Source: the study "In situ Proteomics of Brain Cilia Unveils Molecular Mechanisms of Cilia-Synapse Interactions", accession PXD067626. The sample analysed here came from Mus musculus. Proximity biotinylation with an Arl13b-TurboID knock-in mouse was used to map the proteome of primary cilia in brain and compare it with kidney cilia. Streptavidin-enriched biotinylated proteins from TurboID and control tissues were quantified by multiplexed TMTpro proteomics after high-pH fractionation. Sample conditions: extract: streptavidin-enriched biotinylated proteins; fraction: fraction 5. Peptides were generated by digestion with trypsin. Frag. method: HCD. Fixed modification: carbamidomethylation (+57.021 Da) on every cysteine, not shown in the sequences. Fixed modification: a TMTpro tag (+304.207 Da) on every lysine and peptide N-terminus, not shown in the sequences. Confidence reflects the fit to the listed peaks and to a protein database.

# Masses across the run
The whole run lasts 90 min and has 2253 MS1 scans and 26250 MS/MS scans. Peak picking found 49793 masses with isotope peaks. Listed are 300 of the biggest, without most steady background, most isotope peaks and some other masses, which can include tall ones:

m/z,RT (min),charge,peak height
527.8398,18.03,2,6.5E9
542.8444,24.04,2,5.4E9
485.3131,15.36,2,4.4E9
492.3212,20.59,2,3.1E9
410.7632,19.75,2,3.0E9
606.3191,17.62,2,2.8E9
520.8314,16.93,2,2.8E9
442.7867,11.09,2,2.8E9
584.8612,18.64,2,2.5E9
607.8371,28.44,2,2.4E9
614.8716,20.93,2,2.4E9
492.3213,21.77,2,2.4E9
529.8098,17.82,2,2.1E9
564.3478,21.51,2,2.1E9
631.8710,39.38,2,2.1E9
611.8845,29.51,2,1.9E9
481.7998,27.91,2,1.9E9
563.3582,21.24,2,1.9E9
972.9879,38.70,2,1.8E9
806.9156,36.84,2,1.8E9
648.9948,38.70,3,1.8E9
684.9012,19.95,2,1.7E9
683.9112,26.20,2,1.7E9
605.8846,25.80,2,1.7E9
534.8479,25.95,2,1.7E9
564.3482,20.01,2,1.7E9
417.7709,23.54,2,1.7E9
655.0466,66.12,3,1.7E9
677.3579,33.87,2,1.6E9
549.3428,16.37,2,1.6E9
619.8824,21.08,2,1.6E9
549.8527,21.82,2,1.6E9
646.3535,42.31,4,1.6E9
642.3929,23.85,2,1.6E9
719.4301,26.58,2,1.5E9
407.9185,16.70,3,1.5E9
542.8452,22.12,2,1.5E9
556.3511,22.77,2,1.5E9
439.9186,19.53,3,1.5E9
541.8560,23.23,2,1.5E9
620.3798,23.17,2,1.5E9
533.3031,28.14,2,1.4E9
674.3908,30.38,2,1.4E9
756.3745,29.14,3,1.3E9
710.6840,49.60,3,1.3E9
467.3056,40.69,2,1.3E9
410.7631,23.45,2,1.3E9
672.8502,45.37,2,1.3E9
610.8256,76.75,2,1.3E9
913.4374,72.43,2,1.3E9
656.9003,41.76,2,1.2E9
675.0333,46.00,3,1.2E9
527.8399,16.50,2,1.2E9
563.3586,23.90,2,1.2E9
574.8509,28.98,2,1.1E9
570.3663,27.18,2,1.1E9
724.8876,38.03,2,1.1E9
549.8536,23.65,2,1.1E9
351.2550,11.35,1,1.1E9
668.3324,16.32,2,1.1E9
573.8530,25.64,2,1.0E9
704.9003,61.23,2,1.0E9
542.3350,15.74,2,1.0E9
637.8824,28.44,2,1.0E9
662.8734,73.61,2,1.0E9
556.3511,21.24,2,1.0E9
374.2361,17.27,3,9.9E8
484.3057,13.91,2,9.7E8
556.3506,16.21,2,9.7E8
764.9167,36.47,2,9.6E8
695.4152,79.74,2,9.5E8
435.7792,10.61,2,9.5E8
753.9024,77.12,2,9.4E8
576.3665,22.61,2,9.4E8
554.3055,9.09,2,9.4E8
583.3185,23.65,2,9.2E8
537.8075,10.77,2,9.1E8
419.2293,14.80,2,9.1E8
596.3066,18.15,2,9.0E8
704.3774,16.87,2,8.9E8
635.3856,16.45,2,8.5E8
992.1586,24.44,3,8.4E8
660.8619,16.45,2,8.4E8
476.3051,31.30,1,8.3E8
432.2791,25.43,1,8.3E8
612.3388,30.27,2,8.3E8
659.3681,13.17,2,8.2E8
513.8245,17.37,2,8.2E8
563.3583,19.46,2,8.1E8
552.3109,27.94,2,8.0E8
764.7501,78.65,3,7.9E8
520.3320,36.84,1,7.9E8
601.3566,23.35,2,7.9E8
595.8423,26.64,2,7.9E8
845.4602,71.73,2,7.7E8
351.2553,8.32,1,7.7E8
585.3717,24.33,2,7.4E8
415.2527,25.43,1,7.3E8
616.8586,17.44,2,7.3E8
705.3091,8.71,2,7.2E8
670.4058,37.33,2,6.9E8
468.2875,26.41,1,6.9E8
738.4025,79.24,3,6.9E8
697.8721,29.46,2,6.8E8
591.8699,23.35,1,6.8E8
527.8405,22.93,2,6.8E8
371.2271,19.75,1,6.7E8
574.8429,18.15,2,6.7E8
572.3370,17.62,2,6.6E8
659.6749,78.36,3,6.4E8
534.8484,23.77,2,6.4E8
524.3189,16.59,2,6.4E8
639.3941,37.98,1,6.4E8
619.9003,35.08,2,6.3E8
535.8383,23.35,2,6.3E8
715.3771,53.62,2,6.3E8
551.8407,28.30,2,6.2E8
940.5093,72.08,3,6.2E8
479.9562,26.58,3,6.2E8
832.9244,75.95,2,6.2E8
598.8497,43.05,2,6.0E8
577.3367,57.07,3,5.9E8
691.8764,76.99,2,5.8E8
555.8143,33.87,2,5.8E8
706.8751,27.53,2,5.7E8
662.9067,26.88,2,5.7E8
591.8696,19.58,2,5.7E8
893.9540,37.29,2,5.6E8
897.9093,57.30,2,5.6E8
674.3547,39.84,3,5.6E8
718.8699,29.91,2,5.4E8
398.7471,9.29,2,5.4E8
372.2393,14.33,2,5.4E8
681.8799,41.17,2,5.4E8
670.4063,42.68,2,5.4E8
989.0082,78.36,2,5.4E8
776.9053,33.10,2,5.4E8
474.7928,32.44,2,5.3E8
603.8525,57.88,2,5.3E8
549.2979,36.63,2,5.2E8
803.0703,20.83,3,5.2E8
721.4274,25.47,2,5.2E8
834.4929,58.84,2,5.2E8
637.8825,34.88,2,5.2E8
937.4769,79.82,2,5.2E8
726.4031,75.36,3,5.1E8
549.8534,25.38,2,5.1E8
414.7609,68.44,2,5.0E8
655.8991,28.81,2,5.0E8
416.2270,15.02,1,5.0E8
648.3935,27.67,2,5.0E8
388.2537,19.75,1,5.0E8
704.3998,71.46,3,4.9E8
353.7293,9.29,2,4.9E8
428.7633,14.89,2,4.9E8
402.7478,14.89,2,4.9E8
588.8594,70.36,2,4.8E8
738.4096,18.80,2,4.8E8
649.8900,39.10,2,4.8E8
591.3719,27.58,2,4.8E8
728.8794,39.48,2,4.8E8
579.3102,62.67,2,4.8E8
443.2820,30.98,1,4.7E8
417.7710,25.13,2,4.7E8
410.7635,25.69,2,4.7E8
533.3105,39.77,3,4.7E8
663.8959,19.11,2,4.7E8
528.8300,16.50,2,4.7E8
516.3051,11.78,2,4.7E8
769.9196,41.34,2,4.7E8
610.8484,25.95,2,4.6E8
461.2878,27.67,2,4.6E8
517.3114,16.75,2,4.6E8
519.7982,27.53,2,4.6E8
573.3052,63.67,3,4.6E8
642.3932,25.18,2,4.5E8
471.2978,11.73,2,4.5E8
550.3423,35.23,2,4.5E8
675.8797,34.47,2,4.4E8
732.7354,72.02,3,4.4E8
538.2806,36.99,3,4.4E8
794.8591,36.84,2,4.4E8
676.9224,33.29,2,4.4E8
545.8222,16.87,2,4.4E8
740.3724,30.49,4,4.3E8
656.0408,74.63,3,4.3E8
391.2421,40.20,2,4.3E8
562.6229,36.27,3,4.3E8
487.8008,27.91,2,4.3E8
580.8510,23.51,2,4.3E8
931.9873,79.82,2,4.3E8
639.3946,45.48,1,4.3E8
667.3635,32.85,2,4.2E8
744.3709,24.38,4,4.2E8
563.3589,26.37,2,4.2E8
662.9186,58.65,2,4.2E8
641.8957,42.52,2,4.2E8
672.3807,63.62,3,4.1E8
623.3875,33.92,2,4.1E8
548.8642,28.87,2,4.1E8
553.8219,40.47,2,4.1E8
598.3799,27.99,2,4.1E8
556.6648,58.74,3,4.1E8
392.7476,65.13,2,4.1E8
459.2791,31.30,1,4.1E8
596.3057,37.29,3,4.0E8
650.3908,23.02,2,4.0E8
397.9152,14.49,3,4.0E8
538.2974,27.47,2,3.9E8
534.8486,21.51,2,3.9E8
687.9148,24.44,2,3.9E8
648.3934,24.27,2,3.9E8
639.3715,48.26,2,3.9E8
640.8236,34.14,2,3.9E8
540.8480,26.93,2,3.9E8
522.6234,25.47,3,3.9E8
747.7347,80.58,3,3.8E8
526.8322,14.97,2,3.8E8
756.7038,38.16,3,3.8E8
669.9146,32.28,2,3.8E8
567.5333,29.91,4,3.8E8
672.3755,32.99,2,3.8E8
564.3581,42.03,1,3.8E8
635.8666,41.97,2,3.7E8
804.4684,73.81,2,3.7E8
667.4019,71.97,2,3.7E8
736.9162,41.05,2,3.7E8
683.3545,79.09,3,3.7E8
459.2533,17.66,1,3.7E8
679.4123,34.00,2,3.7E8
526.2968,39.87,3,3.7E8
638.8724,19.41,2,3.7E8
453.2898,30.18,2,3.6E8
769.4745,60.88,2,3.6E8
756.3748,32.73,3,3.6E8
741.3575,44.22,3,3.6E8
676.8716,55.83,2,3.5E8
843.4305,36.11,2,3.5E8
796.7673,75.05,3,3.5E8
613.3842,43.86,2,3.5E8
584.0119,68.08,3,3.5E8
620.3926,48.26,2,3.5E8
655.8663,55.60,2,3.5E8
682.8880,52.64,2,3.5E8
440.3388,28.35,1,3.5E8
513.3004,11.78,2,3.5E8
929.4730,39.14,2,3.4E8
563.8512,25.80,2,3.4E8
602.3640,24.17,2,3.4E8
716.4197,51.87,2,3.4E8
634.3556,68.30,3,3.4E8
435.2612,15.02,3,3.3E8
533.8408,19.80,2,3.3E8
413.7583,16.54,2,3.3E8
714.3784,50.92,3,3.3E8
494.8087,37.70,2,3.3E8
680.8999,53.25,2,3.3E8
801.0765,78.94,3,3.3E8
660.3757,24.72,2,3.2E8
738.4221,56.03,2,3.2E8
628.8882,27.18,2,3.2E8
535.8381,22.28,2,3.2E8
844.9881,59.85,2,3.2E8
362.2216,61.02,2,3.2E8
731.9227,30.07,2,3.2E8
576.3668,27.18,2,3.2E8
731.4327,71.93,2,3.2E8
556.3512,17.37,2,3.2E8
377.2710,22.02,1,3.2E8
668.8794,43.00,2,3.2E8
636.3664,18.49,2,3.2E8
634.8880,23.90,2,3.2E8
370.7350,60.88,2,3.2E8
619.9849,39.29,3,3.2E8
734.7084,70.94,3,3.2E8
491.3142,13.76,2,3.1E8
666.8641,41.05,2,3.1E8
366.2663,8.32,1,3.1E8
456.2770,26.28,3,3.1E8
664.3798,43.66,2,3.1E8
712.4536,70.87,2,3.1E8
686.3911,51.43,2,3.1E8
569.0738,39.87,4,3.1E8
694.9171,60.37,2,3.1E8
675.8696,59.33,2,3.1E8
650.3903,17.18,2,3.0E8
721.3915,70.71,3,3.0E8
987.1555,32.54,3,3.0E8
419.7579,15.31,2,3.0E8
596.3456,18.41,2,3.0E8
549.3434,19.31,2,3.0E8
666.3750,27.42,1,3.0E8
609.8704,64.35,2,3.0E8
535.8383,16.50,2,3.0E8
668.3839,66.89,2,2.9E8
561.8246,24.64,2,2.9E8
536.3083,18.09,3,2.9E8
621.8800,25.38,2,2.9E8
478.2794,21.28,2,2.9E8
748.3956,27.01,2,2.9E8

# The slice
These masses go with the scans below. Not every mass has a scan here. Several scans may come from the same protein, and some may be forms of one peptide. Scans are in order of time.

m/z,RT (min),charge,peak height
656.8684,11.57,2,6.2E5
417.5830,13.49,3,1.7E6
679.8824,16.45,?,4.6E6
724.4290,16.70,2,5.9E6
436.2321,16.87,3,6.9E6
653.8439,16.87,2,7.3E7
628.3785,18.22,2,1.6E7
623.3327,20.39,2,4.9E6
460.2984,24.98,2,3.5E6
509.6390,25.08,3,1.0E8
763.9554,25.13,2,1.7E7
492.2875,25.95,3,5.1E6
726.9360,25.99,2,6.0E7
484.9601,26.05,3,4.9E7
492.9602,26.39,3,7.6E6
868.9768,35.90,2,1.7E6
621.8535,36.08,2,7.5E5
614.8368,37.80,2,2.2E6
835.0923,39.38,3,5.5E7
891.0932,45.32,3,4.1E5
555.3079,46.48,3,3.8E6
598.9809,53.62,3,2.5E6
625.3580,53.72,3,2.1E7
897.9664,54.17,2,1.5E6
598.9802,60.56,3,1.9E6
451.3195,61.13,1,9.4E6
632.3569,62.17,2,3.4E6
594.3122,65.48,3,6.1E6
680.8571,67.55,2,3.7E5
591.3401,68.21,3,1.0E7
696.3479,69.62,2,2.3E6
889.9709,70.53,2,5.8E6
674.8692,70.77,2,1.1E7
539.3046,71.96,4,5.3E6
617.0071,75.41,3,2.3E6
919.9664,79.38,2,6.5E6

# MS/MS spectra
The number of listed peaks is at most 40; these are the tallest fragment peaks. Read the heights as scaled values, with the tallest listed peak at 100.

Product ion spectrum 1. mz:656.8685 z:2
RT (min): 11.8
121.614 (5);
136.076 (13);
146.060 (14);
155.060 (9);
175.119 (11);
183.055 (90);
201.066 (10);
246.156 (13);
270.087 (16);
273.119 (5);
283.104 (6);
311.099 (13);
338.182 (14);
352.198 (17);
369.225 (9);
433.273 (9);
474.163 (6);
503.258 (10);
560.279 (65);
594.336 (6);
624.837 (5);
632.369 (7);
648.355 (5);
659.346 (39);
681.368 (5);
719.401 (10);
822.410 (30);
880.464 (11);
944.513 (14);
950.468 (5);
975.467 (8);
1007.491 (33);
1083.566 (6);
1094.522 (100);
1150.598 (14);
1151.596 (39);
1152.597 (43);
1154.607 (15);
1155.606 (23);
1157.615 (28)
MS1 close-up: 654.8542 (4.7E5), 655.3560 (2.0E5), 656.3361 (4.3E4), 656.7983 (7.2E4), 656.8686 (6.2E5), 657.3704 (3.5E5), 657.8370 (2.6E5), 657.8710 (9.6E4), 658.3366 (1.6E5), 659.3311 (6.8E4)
Proposed peptide: QAQSPQPPR
Estimated probability: 90%
Protein: Synapsin-3 (Syn3, Q8JZP2)
Assignments:
175.119  y1
352.198  y3-17
369.225  y3
433.273  b1
594.336  y5
632.369  b3
648.355  parent-17^2
681.368  y6
719.401  b4
880.464  y8
944.513  b6

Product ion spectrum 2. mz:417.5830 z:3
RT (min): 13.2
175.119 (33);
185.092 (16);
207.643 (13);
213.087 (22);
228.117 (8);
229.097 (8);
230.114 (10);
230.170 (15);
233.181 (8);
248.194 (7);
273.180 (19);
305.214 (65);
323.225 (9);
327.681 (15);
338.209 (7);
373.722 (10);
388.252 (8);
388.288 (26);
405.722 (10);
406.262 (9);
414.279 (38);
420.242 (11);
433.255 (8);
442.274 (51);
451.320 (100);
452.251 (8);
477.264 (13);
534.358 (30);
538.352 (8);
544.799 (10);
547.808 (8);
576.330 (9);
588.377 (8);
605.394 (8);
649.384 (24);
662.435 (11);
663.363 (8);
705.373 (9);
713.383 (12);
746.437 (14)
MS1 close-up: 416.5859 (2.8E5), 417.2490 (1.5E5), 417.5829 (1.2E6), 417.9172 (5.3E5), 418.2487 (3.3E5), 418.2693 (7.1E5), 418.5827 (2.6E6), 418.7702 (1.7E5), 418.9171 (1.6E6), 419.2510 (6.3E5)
Proposed peptide: unassigned

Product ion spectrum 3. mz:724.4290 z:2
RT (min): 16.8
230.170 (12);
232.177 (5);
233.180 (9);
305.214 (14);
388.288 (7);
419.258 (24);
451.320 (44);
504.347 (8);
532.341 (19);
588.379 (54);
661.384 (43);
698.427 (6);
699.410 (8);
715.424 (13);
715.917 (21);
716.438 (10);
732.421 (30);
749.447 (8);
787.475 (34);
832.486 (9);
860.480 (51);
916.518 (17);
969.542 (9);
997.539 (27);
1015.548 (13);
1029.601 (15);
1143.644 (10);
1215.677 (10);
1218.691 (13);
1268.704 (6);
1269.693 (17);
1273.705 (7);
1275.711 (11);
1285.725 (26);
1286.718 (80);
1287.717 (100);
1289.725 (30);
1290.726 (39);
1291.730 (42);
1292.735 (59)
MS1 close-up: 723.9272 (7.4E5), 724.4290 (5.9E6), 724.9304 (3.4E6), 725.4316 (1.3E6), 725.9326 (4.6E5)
Proposed peptide: NLEAQHK
Estimated probability: 99%
Protein: Septin-7 (Septin7, O55131)
Assignments:
305.214  intact tag
419.258  b1
451.320  y1
504.347  a2
532.341  b2
588.379  y2
661.384  b3
698.427  y3-18
699.410  y3-17
715.424  parent-18^2
715.917  parent-17^2
716.438  y3
732.421  b4
787.475  y4
832.486  a5
860.480  b5
916.518  y5
969.542  a6
997.539  b6
1029.601  y6

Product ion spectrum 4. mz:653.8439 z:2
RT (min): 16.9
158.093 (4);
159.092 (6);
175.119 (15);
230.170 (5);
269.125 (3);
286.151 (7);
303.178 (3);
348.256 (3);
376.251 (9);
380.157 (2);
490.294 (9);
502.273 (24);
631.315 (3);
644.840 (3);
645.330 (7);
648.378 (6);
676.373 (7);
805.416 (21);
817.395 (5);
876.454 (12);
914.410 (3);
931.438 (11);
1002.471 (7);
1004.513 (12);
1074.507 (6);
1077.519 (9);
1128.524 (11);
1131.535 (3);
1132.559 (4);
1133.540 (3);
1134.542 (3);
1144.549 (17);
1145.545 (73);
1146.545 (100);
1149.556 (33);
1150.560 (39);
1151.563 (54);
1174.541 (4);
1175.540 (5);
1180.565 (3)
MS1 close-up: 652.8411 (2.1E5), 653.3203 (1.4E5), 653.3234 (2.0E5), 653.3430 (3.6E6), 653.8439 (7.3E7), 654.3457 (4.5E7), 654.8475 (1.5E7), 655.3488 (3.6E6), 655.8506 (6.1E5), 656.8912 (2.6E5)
Proposed peptide: ANWEAQQR
Estimated probability: 99%
Protein: Septin-7 (Septin7, O55131)
Assignments:
158.093  y1-17
159.092  W immonium
175.119  y1
286.151  y2-17
303.178  y2
348.256  a1
376.251  b1
490.294  b2
502.273  y4
631.315  y5
644.840  parent-18^2
645.330  parent-17^2
648.378  a3
676.373  b3
805.416  b4
817.395  y6
876.454  b5
914.410  y7-17
931.438  y7
1004.513  b6

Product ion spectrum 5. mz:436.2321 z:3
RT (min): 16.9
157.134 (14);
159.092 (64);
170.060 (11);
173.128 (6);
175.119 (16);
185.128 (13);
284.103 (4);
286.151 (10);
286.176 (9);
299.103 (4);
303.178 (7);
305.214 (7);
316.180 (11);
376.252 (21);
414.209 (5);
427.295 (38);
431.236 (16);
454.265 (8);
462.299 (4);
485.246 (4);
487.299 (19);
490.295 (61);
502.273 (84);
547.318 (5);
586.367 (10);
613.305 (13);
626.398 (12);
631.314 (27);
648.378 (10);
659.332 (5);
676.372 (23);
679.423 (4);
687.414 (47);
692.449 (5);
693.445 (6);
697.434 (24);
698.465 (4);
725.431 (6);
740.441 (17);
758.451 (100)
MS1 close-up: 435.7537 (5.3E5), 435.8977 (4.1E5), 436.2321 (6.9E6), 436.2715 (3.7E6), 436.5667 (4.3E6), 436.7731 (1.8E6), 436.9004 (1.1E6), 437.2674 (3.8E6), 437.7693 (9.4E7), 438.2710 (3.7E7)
Same neutral mass as scan 4, at another charge and at about the same time. The peaks in common include scan 4's b1, b2, b3, y1, y2, y4 and y5.
Proposed peptide: ANWEAQQR
Estimated probability: 99%
Protein: Septin-7 (Septin7, O55131)
Assignments:
159.092  W immonium
175.119  y1
286.151  y2-17
303.178  y2
305.214  intact tag
376.252  b1
414.209  y3-17
431.236  y3
462.299  a2
485.246  y4-17
490.295  b2
502.273  y4
613.305  y5-18
631.314  y5
648.378  a3
676.372  b3

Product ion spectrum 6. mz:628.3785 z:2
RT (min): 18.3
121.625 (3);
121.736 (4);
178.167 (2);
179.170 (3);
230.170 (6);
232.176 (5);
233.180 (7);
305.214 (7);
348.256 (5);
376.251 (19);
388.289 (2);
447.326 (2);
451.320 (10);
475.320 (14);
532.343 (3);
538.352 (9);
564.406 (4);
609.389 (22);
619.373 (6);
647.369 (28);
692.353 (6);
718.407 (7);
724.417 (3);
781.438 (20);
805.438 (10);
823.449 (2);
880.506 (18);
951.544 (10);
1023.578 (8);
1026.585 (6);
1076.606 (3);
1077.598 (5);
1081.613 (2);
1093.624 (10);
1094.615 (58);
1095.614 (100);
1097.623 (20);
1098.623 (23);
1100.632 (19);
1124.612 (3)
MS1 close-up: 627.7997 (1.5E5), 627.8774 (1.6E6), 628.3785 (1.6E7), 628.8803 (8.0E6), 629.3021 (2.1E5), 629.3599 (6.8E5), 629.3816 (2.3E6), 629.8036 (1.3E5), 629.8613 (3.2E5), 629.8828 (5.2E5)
Proposed peptide: AVGDASK
Estimated probability: 99%
Protein: Talin-1 (Tln1, P26039)
Assignments:
305.214  intact tag
348.256  a1
376.251  b1
447.326  a2
451.320  y1
475.320  b2
532.343  b3
538.352  y2
609.389  y3
619.373  parent-18^2
647.369  b4
718.407  b5
724.417  y4
781.438  y5
805.438  b6
880.506  y6

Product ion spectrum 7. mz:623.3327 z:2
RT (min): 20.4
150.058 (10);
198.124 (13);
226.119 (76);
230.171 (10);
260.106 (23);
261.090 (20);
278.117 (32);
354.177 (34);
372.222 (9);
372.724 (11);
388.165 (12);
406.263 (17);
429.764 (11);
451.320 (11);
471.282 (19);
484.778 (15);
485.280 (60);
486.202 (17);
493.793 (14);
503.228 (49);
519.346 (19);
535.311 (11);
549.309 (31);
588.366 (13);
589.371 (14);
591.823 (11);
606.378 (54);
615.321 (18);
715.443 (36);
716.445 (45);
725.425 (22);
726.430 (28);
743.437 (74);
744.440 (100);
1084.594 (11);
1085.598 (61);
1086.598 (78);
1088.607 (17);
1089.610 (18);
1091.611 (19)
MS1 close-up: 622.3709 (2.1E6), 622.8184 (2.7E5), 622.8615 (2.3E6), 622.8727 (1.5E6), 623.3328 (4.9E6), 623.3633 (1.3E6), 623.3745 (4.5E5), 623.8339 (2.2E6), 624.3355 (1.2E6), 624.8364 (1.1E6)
Proposed peptide: TLSHPQQM
Estimated probability: 99%
Protein: Talin-1 (Tln1, P26039)
Assignments:
150.058  y1
260.106  y2-18
261.090  y2-17
278.117  y2
354.177  int(PQQ)
372.222  b4^2
388.165  y3-18
406.263  b1
484.778  b6^2
486.202  y4-17
503.228  y4
519.346  b2
588.366  b3-18
606.378  b3
715.443  a4
725.425  b4-18
743.437  b4

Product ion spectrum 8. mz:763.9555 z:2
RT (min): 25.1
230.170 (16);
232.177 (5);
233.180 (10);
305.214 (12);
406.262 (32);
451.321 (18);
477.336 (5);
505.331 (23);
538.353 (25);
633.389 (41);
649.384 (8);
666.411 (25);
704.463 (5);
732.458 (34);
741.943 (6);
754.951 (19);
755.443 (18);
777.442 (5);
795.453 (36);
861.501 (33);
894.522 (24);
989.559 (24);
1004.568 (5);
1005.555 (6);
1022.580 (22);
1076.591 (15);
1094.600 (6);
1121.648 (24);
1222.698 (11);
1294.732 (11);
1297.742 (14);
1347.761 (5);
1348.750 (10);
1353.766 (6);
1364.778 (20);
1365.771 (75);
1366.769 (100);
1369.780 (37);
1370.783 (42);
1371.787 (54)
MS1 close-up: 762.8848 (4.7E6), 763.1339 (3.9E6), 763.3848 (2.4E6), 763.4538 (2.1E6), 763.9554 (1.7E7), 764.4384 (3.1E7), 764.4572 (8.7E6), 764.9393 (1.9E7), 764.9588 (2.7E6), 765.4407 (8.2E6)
Proposed peptide: TVQVEQSK
Estimated probability: 99%
Protein: Septin-7 (Septin7, O55131)
Assignments:
305.214  intact tag
406.262  b1
451.321  y1
477.336  a2
505.331  b2
538.353  y2
633.389  b3
649.384  y3-17
666.411  y3
704.463  a4
732.458  b4
754.951  parent-18^2
755.443  parent-17^2
777.442  y4-18
795.453  y4
861.501  b5
894.522  y5
989.559  b6
1004.568  y6-18
1005.555  y6-17
1022.580  y6
1076.591  b7
1121.648  y7

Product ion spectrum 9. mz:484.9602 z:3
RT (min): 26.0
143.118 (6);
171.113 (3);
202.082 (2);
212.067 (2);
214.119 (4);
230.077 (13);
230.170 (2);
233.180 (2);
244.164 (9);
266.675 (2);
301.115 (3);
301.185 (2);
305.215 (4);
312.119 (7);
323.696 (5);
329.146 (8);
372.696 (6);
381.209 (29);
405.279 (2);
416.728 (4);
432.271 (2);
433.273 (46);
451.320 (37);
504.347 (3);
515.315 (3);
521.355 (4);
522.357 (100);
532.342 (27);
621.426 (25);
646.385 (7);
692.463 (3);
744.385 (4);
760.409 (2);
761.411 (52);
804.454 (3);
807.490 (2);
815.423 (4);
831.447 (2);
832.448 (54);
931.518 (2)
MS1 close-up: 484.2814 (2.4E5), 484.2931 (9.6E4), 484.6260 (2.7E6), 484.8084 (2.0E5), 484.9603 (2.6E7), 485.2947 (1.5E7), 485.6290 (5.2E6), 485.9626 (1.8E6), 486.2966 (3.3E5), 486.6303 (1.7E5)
Proposed peptide: QVNDAVAK
Estimated probability: 99%
Protein: Succinate-semialdehyde dehydrogenase, mitochondrial (Aldh5a1, Q8BWF0)
Assignments:
143.118  int(AV-28)
171.113  int(AV)
202.082  int(ND-28)
214.119  int(VN)
230.077  int(ND)
301.115  int(NDA)
305.215  intact tag
329.146  int(VND)
405.279  a1
433.273  b1
451.320  y1
504.347  a2
515.315  b2-17
522.357  y2
532.342  b2
621.426  y3
646.385  b3
692.463  y4
744.385  b4-17
761.411  b4
804.454  a5
807.490  y5
815.423  b5-17
832.448  b5
931.518  b6

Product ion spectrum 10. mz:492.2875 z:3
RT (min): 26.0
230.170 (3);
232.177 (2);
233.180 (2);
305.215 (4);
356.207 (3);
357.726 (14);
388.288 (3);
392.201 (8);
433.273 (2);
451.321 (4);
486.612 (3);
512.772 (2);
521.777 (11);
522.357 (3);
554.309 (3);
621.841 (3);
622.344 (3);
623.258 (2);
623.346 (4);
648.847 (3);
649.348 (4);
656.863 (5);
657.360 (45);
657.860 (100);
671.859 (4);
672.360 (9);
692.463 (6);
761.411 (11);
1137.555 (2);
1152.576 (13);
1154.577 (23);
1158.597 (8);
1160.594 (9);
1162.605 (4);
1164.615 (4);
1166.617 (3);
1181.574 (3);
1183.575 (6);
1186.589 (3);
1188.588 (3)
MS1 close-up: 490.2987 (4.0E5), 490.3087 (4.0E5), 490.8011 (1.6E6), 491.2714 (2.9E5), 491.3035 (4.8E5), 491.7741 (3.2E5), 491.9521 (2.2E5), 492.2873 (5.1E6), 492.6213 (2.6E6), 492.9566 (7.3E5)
Proposed peptide: QVNDAVAK and a sodium ion in place of a proton (+21.982 Da), position not fixed by the fragments
Estimated probability: 40%
Competing matches: something unlisted (prob. 60%)
Protein: Succinate-semialdehyde dehydrogenase, mitochondrial (Aldh5a1, Q8BWF0), if the peptide is right
Assignments:
305.215  intact tag
433.273  b1
451.321  y1
486.612  parent-17^3
522.357  y2
692.463  y4

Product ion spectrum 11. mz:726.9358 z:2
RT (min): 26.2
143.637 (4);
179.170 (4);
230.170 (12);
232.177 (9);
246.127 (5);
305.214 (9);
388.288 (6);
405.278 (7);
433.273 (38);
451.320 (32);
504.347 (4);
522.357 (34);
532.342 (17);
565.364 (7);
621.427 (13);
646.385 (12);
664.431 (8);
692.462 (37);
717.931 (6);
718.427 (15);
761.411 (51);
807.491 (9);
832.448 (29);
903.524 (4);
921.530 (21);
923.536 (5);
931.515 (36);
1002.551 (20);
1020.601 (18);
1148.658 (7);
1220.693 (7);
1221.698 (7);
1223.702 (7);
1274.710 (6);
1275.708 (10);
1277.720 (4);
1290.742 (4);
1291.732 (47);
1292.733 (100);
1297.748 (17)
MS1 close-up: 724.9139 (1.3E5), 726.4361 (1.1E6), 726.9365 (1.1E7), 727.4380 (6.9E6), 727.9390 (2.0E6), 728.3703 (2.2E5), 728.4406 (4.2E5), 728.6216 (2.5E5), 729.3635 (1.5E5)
The same neutral mass as scan 9, in a different charge state and at about the same time. The peaks in common include that scan's b4, b5, b6, y1, y2, y3, y4 and y5.
Proposed peptide: QVNDAVAK
Estimated probability: 99%
Protein: Succinate-semialdehyde dehydrogenase, mitochondrial (Aldh5a1, Q8BWF0)
Assignments:
305.214  intact tag
405.278  a1
433.273  b1
451.320  y1
504.347  a2
522.357  y2
532.342  b2
621.427  y3
646.385  b3
692.462  y4
717.931  parent-18^2
718.427  parent-17^2
761.411  b4
807.491  y5
832.448  b5
903.524  y6-18
921.530  y6
931.515  b6
1002.551  b7
1020.601  y7

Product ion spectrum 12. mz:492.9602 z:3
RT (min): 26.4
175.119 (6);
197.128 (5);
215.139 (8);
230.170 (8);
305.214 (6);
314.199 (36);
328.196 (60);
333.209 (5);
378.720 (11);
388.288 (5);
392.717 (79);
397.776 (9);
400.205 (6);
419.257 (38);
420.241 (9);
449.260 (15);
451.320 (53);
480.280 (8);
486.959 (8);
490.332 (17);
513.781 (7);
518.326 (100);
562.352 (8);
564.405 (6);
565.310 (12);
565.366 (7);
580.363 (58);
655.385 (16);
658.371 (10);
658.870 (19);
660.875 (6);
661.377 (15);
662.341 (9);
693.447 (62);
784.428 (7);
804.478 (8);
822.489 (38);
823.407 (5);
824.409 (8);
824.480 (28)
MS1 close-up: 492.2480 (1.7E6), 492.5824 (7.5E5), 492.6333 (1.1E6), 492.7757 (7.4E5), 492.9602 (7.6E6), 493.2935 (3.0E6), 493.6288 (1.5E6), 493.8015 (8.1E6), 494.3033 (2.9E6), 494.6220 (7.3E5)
Proposed peptide: NVHELEK
Estimated probability: 99%
Protein: Myosin-10 (Myh10, Q61879) (or a close relative)
Assignments:
305.214  intact tag
328.196  b3^2
392.717  b4^2
419.257  b1
449.260  b5^2
451.320  y1
480.280  y5^2
486.959  parent-18^3
490.332  a2
513.781  b6^2
518.326  b2
562.352  y2-18
580.363  y2
655.385  b3
693.447  y3
784.428  b4
804.478  y4-18
822.489  y4

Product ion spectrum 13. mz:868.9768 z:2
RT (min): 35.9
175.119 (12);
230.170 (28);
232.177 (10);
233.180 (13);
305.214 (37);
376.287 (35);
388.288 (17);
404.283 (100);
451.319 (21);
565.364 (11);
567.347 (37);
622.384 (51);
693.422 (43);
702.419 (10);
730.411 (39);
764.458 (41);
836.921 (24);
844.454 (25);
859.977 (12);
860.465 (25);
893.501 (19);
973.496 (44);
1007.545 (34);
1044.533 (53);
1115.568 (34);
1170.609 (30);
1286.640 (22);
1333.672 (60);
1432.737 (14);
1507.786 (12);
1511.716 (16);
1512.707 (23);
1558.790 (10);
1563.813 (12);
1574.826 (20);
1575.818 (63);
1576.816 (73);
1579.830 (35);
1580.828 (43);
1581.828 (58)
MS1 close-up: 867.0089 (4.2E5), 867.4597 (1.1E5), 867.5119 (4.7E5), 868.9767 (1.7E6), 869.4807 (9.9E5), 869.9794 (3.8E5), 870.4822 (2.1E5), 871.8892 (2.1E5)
Proposed peptide: VYYNEAAGNK
Estimated probability: 99%
Protein: Tubulin beta-2A chain (Tubb2a, Q7TMM9)
Assignments:
305.214  intact tag
376.287  a1
404.283  b1
451.319  y1
565.364  y2
567.347  b2
622.384  y3
693.422  y4
702.419  a3
730.411  b3
764.458  y5
844.454  b4
859.977  parent-18^2
860.465  parent-17^2
893.501  y6
973.496  b5
1007.545  y7
1044.533  b6
1115.568  b7
1170.609  y8
1286.640  b9
1333.672  y9

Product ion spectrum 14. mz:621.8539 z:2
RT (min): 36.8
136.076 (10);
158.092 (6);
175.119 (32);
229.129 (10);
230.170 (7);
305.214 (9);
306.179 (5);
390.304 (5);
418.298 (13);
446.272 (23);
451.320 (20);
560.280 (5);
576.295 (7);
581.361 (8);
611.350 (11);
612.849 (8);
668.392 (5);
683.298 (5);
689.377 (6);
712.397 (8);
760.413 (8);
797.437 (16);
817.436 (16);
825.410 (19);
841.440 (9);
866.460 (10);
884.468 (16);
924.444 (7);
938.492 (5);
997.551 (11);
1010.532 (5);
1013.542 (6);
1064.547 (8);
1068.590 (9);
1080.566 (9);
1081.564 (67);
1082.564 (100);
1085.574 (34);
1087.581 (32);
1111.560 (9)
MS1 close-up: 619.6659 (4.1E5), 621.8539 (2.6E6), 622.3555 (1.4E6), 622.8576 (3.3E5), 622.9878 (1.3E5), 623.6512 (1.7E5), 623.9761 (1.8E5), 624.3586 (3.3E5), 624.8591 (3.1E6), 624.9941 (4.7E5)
Proposed peptide: LYSESLAR
Estimated probability: 99%
Protein: Rab GDP dissociation inhibitor alpha (Gdi1, P50396) (or a close relative)
Assignments:
136.076  Y immonium
158.092  y1-17
175.119  y1
229.129  y2-17
305.214  intact tag
390.304  a1
418.298  b1
446.272  y4
581.361  b2
612.849  parent-18^2
668.392  b3
797.437  b4
825.410  y7
866.460  b5-18
884.468  b5
997.551  b6
1068.590  b7

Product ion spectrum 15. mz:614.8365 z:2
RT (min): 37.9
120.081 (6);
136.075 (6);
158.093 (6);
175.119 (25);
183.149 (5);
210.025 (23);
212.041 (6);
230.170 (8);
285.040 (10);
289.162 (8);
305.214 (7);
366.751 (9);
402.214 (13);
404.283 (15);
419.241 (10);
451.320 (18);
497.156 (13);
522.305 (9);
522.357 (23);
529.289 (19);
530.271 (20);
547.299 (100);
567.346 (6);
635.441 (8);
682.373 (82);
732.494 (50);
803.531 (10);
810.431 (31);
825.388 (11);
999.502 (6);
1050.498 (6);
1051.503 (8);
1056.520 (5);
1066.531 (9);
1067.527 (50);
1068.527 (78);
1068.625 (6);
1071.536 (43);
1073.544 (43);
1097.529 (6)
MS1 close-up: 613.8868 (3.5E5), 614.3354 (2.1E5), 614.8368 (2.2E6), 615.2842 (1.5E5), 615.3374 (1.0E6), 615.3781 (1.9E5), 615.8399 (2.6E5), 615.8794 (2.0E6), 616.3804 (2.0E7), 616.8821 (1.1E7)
Proposed peptide: VYDQPFR
Estimated probability: 95%
Protein: CST complex subunit STN1 (Stn1, Q8K2X3)
Assignments:
120.081  F immonium
136.075  Y immonium
158.093  y1-17
175.119  y1
305.214  intact tag
402.214  y3-17
404.283  b1
419.241  y3
529.289  y4-18
530.271  y4-17
547.299  y4
567.346  b2
682.373  b3
810.431  b4
825.388  y6

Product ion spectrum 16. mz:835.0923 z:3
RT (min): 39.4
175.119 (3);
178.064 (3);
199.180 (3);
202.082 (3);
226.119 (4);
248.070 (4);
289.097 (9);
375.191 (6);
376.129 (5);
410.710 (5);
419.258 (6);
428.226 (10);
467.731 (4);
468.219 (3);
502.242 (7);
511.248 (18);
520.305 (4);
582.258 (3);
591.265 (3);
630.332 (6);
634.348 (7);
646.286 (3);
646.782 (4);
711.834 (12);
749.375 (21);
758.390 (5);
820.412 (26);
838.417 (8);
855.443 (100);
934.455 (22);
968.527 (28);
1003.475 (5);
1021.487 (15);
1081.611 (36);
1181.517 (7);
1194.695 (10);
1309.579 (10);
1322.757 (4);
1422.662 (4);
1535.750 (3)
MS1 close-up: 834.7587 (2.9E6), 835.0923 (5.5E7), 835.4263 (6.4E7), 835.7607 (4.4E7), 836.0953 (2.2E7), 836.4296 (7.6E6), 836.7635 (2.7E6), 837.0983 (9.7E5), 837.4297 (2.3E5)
Proposed peptide: NTNDANSCQIIIPQNQVNR
Estimated probability: 99%
Protein: Rab GDP dissociation inhibitor alpha (Gdi1, P50396) (or a close relative)
Assignments:
175.119  y1
202.082  int(NS)
226.119  int(PQ)
248.070  int(SC)
289.097  int(CQ)
376.129  int(SCQ)
419.258  b1
428.226  y7^2
468.219  int(PQNQ)
520.305  b2
630.332  y5
634.348  b3
749.375  b4
758.390  y6
820.412  b5
838.417  y7-17
855.443  y7
934.455  b6
968.527  y8
1003.475  b7-18
1021.487  b7
1081.611  y9
1181.517  b8
1194.695  y10
1309.579  b9
1322.757  y11
1422.662  b10
1535.750  b11

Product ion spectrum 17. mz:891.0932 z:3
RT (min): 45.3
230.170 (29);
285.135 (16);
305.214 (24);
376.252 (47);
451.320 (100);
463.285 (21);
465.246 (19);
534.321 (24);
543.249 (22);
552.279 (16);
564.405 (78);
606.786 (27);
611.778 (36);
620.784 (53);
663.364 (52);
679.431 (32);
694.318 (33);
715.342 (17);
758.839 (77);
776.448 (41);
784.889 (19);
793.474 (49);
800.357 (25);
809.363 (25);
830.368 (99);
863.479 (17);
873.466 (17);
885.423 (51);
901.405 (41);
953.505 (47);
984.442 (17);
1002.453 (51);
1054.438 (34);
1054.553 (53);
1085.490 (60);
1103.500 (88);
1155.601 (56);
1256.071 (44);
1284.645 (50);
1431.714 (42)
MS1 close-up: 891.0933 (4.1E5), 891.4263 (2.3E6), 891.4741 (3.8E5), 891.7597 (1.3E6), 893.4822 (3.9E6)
Proposed peptide: CSYDATTHFETTCNDIK
Estimated probability: 99%
Protein: Rab GDP dissociation inhibitor alpha (Gdi1, P50396)
Assignments:
285.135  int(HF)
305.214  intact tag
451.320  y1
465.246  b1
552.279  b2
564.405  y2
611.778  b8-18^2
620.784  b8^2
679.431  y3
694.318  b9^2
715.342  b3
758.839  b10^2
776.448  y4-17
784.889  y10^2
793.474  y4
800.357  b11-18^2
809.363  b11^2
830.368  b4
885.423  parent-17^3
901.405  b5
953.505  y5
984.442  b6-18
1002.453  b6
1054.438  b15^2
1054.553  y6
1085.490  b7-18
1103.500  b7
1155.601  y7
1284.645  y8
1431.714  y9

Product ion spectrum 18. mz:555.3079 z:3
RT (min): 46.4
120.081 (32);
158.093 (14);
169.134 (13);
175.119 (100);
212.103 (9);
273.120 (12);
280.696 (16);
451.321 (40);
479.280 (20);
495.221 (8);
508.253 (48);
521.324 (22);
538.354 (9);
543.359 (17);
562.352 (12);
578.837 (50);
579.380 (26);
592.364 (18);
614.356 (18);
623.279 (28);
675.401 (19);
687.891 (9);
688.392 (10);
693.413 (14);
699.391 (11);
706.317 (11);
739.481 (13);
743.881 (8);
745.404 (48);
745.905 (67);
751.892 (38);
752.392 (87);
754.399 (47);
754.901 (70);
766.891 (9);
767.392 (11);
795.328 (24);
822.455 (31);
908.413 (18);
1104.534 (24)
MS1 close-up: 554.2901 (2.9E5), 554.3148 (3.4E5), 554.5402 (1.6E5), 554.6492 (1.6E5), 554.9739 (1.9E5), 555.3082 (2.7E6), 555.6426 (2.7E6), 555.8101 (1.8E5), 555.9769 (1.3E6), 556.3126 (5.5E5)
Proposed peptide: VRPVLGDDAFDR
Estimated probability: 99%
Protein: Palmitoyl thioesterase CPT1C (Cpt1c, Q8BGD5)
Assignments:
120.081  F immonium
158.093  y1-17
175.119  y1
273.120  y2-17
280.696  b2^2
508.253  y4
521.324  b7^2
543.359  b2-17
578.837  b8^2
614.356  b9^2
623.279  y5
687.891  b10^2
688.392  b10^2 13C
739.481  b4-17
745.404  b11^2
745.905  b11^2 13C
795.328  y7
908.413  y8
1104.534  y10

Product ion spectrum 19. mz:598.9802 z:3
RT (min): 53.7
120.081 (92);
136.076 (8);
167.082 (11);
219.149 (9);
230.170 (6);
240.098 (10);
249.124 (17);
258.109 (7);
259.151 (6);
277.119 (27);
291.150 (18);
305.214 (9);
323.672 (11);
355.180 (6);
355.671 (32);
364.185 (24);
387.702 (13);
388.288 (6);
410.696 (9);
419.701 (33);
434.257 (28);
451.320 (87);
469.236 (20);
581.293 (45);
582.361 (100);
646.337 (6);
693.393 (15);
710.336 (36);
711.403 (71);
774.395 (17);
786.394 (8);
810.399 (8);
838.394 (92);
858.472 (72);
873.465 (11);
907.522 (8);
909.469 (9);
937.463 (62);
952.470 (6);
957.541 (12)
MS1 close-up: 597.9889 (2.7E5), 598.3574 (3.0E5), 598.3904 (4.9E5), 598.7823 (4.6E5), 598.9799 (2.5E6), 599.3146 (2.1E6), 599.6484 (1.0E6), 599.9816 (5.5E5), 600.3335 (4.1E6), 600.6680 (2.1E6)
Proposed peptide: EM(ox)EQVFEMK
Estimated probability: 99%
Protein: Septin-7 (Septin7, O55131)
Assignments:
120.081  F immonium
240.098  int(EQ-18)
249.124  int(FE-28)
258.109  int(EQ)
277.119  int(FE)
305.214  intact tag
434.257  b1
451.320  y1
581.293  b2
582.361  y2
646.337  b3-64
693.393  y3-18
710.336  b3
711.403  y3
774.395  b4-64
810.399  a4
838.394  b4
858.472  y4
873.465  b5-64
909.469  a5
937.463  b5
957.541  y5

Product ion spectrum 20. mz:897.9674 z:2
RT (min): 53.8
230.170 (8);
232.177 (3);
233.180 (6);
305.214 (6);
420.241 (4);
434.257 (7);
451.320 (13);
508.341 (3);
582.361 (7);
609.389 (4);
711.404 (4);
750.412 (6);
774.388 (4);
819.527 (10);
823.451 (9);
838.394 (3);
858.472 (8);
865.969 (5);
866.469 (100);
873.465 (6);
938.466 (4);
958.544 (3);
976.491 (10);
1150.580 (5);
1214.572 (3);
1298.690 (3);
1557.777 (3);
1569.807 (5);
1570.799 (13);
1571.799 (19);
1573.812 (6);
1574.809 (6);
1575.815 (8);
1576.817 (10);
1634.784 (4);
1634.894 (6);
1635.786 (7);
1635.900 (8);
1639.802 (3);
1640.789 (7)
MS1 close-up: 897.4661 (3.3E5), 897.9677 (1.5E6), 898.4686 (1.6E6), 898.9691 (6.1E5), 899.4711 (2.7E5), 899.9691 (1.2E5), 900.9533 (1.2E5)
Same neutral mass as scan 19, in a different charge state and at about the same time. Shared peaks include that scan's b1, b4, y1, y2, y3 and y4.
Proposed peptide: EM(ox)EQVFEMK
Estimated probability: 90%
Protein: Septin-7 (Septin7, O55131)
Assignments:
305.214  intact tag
434.257  b1
451.320  y1
582.361  y2
711.404  y3
838.394  b4
858.472  y4
865.969  parent-64^2
873.465  b5-64

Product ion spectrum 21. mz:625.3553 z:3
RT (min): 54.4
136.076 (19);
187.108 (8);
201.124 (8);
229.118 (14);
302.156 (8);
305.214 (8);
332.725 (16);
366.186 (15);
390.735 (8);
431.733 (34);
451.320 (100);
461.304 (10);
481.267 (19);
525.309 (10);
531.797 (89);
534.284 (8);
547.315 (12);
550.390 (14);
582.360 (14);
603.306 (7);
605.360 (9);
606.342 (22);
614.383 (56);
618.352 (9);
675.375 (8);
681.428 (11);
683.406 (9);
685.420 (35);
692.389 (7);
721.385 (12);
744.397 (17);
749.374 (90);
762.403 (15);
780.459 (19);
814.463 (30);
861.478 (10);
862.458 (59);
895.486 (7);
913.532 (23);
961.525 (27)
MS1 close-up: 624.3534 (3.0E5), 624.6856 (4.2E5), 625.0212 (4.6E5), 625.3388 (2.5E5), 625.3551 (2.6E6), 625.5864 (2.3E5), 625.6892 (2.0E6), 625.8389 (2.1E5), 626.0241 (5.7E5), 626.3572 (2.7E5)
Proposed peptide: NDSQLVVEAYK
Estimated probability: 99%
Protein: Formin-binding protein 1 (Fnbp1, Q80TY0)
Assignments:
136.076  Y immonium
201.124  int(VE-28)
229.118  int(VE)
305.214  intact tag
451.320  y1
534.284  b2
603.306  b3-18
614.383  y2
685.420  y3
749.374  b4
814.463  y4
862.458  b5
913.532  y5
961.525  b6

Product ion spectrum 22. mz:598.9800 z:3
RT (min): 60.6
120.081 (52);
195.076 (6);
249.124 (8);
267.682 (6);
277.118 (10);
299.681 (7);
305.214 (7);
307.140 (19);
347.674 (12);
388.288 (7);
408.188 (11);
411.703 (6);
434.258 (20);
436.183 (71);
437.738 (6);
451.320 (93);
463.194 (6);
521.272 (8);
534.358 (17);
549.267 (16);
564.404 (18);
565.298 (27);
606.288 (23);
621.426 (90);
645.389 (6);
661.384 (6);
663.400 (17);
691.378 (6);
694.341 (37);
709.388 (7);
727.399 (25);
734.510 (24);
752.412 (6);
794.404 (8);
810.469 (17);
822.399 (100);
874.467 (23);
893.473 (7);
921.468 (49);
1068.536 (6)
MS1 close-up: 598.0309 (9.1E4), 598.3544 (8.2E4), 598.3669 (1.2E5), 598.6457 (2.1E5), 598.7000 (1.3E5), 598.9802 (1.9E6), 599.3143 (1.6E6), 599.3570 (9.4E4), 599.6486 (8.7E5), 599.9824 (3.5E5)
Proposed peptide: EMEQVFEM(ox)K
Estimated probability: 99%
Protein: Septin-7 (Septin7, O55131)
Assignments:
120.081  F immonium
249.124  int(FE-28)
267.682  y2-64^2
277.118  int(FE)
299.681  y2^2
305.214  intact tag
434.258  b1
437.738  y4^2
451.320  y1
534.358  y2-64
565.298  b2
663.400  y3-64
694.341  b3
709.388  y3-18
727.399  y3
794.404  a4
810.469  y4-64
822.399  b4
874.467  y4
893.473  a5
921.468  b5
1068.536  b6

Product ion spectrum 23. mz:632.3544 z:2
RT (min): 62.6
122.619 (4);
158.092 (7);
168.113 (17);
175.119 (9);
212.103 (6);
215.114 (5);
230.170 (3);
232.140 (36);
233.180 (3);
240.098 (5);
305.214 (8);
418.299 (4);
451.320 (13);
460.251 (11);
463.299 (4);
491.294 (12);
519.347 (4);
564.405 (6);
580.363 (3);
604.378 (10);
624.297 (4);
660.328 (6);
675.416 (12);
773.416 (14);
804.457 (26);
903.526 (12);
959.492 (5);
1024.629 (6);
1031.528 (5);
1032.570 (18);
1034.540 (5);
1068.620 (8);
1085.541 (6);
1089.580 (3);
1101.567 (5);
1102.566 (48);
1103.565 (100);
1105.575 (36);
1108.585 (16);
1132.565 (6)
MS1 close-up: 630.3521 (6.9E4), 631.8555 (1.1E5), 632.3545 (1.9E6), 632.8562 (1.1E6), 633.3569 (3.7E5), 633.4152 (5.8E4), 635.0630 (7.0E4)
Proposed peptide: WLAEVEGR
Estimated probability: 99%
Protein: Formin-binding protein 1 (Fnbp1, Q80TY0)
Assignments:
158.092  y1-17
175.119  y1
215.114  y2-17
232.140  y2
305.214  intact tag
460.251  y4
463.299  a1
491.294  b1
604.378  b2
660.328  y6
675.416  b3
773.416  y7
804.457  b4
903.526  b5
1032.570  b6
1089.580  b7

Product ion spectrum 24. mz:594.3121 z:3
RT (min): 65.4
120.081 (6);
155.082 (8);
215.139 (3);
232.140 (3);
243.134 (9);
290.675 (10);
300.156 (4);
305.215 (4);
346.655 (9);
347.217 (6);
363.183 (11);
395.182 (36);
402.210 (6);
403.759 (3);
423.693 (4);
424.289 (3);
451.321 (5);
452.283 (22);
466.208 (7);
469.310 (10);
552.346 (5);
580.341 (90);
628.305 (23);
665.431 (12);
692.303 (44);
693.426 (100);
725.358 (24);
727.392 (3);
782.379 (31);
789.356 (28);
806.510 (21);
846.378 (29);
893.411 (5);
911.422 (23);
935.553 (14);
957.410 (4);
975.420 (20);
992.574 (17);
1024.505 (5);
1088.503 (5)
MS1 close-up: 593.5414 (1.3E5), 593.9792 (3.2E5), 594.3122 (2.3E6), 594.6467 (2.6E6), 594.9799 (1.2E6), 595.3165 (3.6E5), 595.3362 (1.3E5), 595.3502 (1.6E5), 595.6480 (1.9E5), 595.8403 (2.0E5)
Proposed peptide: FQILEGPPESM(ox)GR
Estimated probability: 99%
Protein: Rab GDP dissociation inhibitor alpha (Gdi1, P50396)
Assignments:
120.081  F immonium
155.082  int(GP)
215.139  int(LE-28)
232.140  y2
243.134  int(LE)
300.156  int(LEG)
305.215  intact tag
346.655  y6^2
363.183  y7-64^2
395.182  y7^2
402.210  y4-64
423.693  y8^2
424.289  a1
452.283  b1
466.208  y4
552.346  a2
580.341  b2
628.305  y6-64
665.431  a3
692.303  y6
693.426  b3
725.358  y7-64
782.379  y8-64
789.356  y7
806.510  b4
846.378  y8
911.422  y9-64
935.553  b5
957.410  y9-18
975.420  y9
992.574  b6
1024.505  y10-64
1088.503  y10

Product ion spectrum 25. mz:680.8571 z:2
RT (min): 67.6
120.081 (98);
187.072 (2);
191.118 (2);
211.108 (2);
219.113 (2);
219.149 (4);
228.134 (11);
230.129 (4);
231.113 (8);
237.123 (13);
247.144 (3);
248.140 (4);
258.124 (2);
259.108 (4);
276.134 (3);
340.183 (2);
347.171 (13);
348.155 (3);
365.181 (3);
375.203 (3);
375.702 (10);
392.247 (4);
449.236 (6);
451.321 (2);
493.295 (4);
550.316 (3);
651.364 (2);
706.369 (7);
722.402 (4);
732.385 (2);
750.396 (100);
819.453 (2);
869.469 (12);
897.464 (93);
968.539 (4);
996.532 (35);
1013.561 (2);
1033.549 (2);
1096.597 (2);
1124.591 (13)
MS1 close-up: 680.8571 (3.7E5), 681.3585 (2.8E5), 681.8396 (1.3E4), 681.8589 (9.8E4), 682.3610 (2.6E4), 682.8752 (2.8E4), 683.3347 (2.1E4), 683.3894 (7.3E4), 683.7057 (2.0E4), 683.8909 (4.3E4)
Proposed peptide: STGEAFVQFA
Estimated probability: 99%
Protein: Heterogeneous nuclear ribonucleoprotein H (Hnrnph1, O35737) (or a close relative)
Assignments:
120.081  F immonium
187.072  int(GE)
219.113  y2-18
219.149  int(FV-28)
228.134  int(VQ)
237.123  y2
247.144  int(FV)
248.140  int(QF-28)
276.134  int(QF)
347.171  y3-18
348.155  y3-17
365.181  y3
375.203  int(FVQ)
392.247  b1
493.295  b2
550.316  b3
722.402  a5
732.385  b5-18
750.396  b5
869.469  a6
897.464  b6
968.539  a7
996.532  b7
1096.597  a8
1124.591  b8

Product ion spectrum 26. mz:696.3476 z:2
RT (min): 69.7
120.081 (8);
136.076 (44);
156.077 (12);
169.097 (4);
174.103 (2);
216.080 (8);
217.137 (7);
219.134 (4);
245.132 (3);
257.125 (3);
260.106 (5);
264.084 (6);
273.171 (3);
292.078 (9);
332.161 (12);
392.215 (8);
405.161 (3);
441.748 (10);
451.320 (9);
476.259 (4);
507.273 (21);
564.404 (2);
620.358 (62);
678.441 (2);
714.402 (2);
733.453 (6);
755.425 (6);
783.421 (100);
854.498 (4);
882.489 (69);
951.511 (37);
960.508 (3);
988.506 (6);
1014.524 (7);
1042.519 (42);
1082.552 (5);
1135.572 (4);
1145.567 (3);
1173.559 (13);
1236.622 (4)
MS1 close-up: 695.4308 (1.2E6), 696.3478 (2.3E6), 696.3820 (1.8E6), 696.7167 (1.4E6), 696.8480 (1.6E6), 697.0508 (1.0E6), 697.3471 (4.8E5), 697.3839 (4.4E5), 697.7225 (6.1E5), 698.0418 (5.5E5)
Proposed peptide: SDIYVCMIS
Estimated probability: 99%
Protein: Rab GDP dissociation inhibitor alpha (Gdi1, P50396) (or a close relative)
Assignments:
136.076  Y immonium
217.137  int(MI-28)
219.134  y2
245.132  int(MI)
260.106  int(VC)
264.084  int(CM-28)
292.078  int(CM)
332.161  y3-18
405.161  int(CMI)
507.273  b2
620.358  b3
755.425  a4
783.421  b4
854.498  a5
882.489  b5
1014.524  a6
1042.519  b6
1145.567  a7
1173.559  b7

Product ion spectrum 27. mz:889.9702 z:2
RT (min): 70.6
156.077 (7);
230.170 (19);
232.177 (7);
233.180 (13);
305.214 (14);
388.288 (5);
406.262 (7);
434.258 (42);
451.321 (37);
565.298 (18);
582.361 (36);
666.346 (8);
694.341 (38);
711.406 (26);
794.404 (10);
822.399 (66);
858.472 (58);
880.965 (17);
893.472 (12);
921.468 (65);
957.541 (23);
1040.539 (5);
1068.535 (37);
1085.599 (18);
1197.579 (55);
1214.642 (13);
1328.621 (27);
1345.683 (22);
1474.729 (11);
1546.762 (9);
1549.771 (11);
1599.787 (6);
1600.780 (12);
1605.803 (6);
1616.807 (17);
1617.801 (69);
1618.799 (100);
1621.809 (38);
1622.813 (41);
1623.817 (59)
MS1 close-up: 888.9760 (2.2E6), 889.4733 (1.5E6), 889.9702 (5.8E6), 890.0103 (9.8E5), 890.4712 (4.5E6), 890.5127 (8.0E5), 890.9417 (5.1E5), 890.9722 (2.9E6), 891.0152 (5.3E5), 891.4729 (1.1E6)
Against scan 22, the neutral mass is about 15.99 Da lighter. Shared peaks include that scan's b1, b2, b3, b4, b5, b6 and y1. Moved by the same mass: that scan's y3 to 711.406, y4 to 858.472.
Proposed peptide: EMEQVFEMK
Estimated probability: 99%
Protein: Septin-7 (Septin7, O55131)
Assignments:
305.214  intact tag
406.262  a1
434.258  b1
451.321  y1
565.298  b2
582.361  y2
666.346  a3
694.341  b3
711.406  y3
794.404  a4
822.399  b4
858.472  y4
880.965  parent-18^2
893.472  a5
921.468  b5
957.541  y5
1040.539  a6
1068.535  b6
1085.599  y6
1197.579  b7
1214.642  y7
1328.621  b8
1345.683  y8

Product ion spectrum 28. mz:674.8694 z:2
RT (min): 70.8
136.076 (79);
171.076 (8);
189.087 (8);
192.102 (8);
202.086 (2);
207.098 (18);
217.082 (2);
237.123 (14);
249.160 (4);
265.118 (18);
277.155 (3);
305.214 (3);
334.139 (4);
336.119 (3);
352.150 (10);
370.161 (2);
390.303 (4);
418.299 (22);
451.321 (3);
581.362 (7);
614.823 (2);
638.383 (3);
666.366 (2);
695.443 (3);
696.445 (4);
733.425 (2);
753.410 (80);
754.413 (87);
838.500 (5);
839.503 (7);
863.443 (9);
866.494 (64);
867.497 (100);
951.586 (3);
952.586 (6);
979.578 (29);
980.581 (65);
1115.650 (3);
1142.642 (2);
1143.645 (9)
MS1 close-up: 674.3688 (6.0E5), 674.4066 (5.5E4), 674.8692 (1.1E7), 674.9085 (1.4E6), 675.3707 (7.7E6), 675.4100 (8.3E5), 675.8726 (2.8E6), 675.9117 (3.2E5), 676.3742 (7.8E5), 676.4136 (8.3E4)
Proposed peptide: IYGDIIYTS
Estimated probability: 99%
Protein: Succinate-semialdehyde dehydrogenase, mitochondrial (Aldh5a1, Q8BWF0)
Assignments:
136.076  Y immonium
189.087  y2-18
207.098  y2
237.123  int(YT-28)
249.160  int(IY-28)
265.118  int(YT)
277.155  int(IY)
305.214  intact tag
336.119  int(YGD)
352.150  y3-18
370.161  y3
390.303  a1
418.299  b1
581.362  b2
638.383  b3
753.410  b4
838.500  a5
866.494  b5
951.586  a6
979.578  b6
1142.642  b7

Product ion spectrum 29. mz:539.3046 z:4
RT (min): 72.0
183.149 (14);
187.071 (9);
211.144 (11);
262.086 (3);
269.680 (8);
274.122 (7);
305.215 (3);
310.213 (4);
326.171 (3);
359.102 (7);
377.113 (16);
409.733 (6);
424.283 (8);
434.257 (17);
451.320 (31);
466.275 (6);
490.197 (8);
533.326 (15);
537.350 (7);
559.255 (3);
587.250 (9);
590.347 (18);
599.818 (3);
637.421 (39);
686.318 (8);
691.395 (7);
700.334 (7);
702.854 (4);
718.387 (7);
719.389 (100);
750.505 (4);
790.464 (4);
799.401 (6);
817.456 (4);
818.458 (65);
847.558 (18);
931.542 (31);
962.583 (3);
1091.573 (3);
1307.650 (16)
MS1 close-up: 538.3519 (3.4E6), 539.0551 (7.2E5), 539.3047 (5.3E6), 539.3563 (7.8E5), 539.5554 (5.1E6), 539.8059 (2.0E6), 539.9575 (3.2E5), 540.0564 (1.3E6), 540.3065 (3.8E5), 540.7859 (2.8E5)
Proposed peptide: EVGEVLCTDPLVSK
Estimated probability: 99%
Protein: Succinate-semialdehyde dehydrogenase, mitochondrial (Aldh5a1, Q8BWF0)
Assignments:
183.149  int(PL-28)
187.071  int(GE)
211.144  int(PL)
262.086  int(CT)
269.680  y2^2
274.122  int(LC)
305.215  intact tag
310.213  y3-18^2
326.171  int(DPL)
359.102  int(CTD-18)
377.113  int(CTD)
424.283  y5^2
434.257  b1
451.320  y1
490.197  int(LCTD)
533.326  b2
590.347  b3
637.421  y3
691.395  a4
719.389  b4
750.505  y4
790.464  a5
818.458  b5
847.558  y5
931.542  b6
962.583  y6
1091.573  b7
1307.650  b9

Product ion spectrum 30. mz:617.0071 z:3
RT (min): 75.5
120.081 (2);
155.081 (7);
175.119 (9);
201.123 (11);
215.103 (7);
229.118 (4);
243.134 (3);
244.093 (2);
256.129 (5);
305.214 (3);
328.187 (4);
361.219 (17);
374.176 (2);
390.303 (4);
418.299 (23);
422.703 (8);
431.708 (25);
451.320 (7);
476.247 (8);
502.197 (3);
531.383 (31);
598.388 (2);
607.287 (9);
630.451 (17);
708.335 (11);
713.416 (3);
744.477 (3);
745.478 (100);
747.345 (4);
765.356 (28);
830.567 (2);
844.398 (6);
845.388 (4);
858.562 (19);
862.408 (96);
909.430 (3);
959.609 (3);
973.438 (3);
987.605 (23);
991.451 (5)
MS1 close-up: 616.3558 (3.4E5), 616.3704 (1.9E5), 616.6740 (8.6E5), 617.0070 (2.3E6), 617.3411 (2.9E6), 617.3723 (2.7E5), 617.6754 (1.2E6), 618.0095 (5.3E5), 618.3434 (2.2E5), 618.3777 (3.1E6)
Proposed peptide: ILVDLEPGTMDSVR
Estimated probability: 99%
Protein: Tubulin beta-2A chain (Tubb2a, Q7TMM9) (or a close relative)
Assignments:
155.081  int(PG)
175.119  y1
201.123  int(DL-28)
215.103  int(VD)
229.118  int(DL)
243.134  int(LE)
256.129  int(PGT)
305.214  intact tag
328.187  int(LVD)
361.219  y3
374.176  y7-18^2
390.303  a1
418.299  b1
422.703  y8-18^2
431.708  y8^2
476.247  y4
502.197  int(PGTMD)
531.383  b2
607.287  y5
630.451  b3
708.335  y6
745.478  b4
747.345  y7-18
765.356  y7
830.567  a5
844.398  y8-18
845.388  y8-17
858.562  b5
862.408  y8
959.609  a6
973.438  y9-18
987.605  b6
991.451  y9

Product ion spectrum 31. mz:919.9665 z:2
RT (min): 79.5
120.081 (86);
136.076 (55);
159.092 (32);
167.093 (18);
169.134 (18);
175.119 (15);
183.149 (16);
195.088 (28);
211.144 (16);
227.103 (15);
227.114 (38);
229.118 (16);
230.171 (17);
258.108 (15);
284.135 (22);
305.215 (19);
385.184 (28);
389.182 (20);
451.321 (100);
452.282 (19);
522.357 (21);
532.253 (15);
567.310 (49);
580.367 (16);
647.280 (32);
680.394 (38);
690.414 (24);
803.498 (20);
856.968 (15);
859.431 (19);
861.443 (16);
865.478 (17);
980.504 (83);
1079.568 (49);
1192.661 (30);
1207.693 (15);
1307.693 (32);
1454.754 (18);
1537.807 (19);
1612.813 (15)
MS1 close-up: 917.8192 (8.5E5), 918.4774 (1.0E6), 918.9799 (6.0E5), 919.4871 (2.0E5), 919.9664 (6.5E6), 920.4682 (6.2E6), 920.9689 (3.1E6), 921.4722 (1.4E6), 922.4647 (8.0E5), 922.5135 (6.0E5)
Proposed peptide: FDLGQDVIDFTGHA
Estimated probability: 99%
Protein: Rab GDP dissociation inhibitor alpha (Gdi1, P50396)
Assignments:
120.081  F immonium
167.093  int(GH-28)
195.088  int(GH)
227.114  y2
229.118  int(DL)
284.135  y3
305.215  intact tag
385.184  y4
452.282  b1
532.253  y5
567.310  b2
647.280  y6
680.394  b3
859.431  y8
865.478  b5
980.504  b6
1079.568  b7
1192.661  b8
1307.693  b9
1454.754  b10
1537.807  b11-18
1612.813  b12

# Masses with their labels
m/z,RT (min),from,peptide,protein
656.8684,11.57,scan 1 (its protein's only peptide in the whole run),QAQSPQPPR,Syn3 (rests on one peptide)
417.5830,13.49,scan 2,unlabelled,-
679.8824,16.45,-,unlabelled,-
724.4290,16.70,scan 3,NLEAQHK,Septin7
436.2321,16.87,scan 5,ANWEAQQR,Septin7
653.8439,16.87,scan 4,ANWEAQQR,Septin7
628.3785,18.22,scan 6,AVGDASK,Tln1
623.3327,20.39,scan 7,TLSHPQQM,Tln1
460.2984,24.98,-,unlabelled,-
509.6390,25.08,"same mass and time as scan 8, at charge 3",TVQVEQSK,Septin7
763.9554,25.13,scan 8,TVQVEQSK,Septin7
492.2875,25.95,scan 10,QVNDAVAK + a sodium ion in place of a proton (+21.982 Da) (site open) (only a guess),"Aldh5a1, if the peptide is right"
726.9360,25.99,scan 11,QVNDAVAK,Aldh5a1
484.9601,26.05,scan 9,QVNDAVAK,Aldh5a1
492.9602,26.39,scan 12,NVHELEK,Myh10 (or a close relative)
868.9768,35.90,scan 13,VYYNEAAGNK,Tubb2a
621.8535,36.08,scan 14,LYSESLAR,Gdi1 (or a close relative)
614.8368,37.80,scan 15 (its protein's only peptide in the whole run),VYDQPFR,Stn1 (rests on one peptide)
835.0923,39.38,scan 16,NTNDANSCQIIIPQNQVNR,Gdi1 (or a close relative)
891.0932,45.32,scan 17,CSYDATTHFETTCNDIK,Gdi1
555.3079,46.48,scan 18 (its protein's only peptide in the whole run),VRPVLGDDAFDR,Cpt1c (rests on one peptide)
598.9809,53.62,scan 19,EM(ox)EQVFEMK,Septin7
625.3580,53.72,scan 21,NDSQLVVEAYK,Fnbp1
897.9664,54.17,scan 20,EM(ox)EQVFEMK,Septin7
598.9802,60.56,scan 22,EMEQVFEM(ox)K,Septin7
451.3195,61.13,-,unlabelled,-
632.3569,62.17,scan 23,WLAEVEGR,Fnbp1
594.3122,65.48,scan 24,FQILEGPPESM(ox)GR,Gdi1
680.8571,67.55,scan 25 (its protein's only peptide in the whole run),STGEAFVQFA,Hnrnph1 (or a close relative) (rests on one peptide)
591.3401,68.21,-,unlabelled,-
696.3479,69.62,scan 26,SDIYVCMIS,Gdi1 (or a close relative)
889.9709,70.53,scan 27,EMEQVFEMK,Septin7
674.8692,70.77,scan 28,IYGDIIYTS,Aldh5a1
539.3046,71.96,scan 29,EVGEVLCTDPLVSK,Aldh5a1
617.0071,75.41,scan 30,ILVDLEPGTMDSVR,Tubb2a (or a close relative)
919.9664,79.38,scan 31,FDLGQDVIDFTGHA,Gdi1

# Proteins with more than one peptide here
- Scans 3, 4, 5, 8, 19, 20, 22 and 27: 4 peptides of Septin-7 (Septin7, O55131). These scans cover residues 89-96, 355-363, 388-394 and 408-415 of its 436 residues.
- Scans 6 and 7: 2 peptides of Talin-1 (Tln1, P26039). These scans cover residues 1215-1221 and 1752-1759 of its 2541 residues.
- Scans 9, 11, 28 and 29: 3 peptides of Succinate-semialdehyde dehydrogenase, mitochondrial (Aldh5a1, Q8BWF0). These scans cover residues 162-170, 254-267 and 383-390 of its 523 residues. Scan 10 may belong here too.
- Scans 13 and 30: 2 peptides of Tubulin beta-2A chain (Tubb2a, Q7TMM9). These scans cover residues 49-58 and 64-77 of its 445 residues. 1 of the peptides could also come from a close relative.
- Scans 14, 16, 17, 24, 26 and 31: 6 peptides of Rab GDP dissociation inhibitor alpha (Gdi1, P50396). These scans cover residues 56-68, 175-188, 211-218, 310-328, 330-338 and 402-418 of its 447 residues. 3 of the peptides could also come from a close relative.
- Scans 21 and 23: 2 peptides of Formin-binding protein 1 (Fnbp1, Q80TY0). These scans cover residues 263-273 and 477-484 of its 616 residues.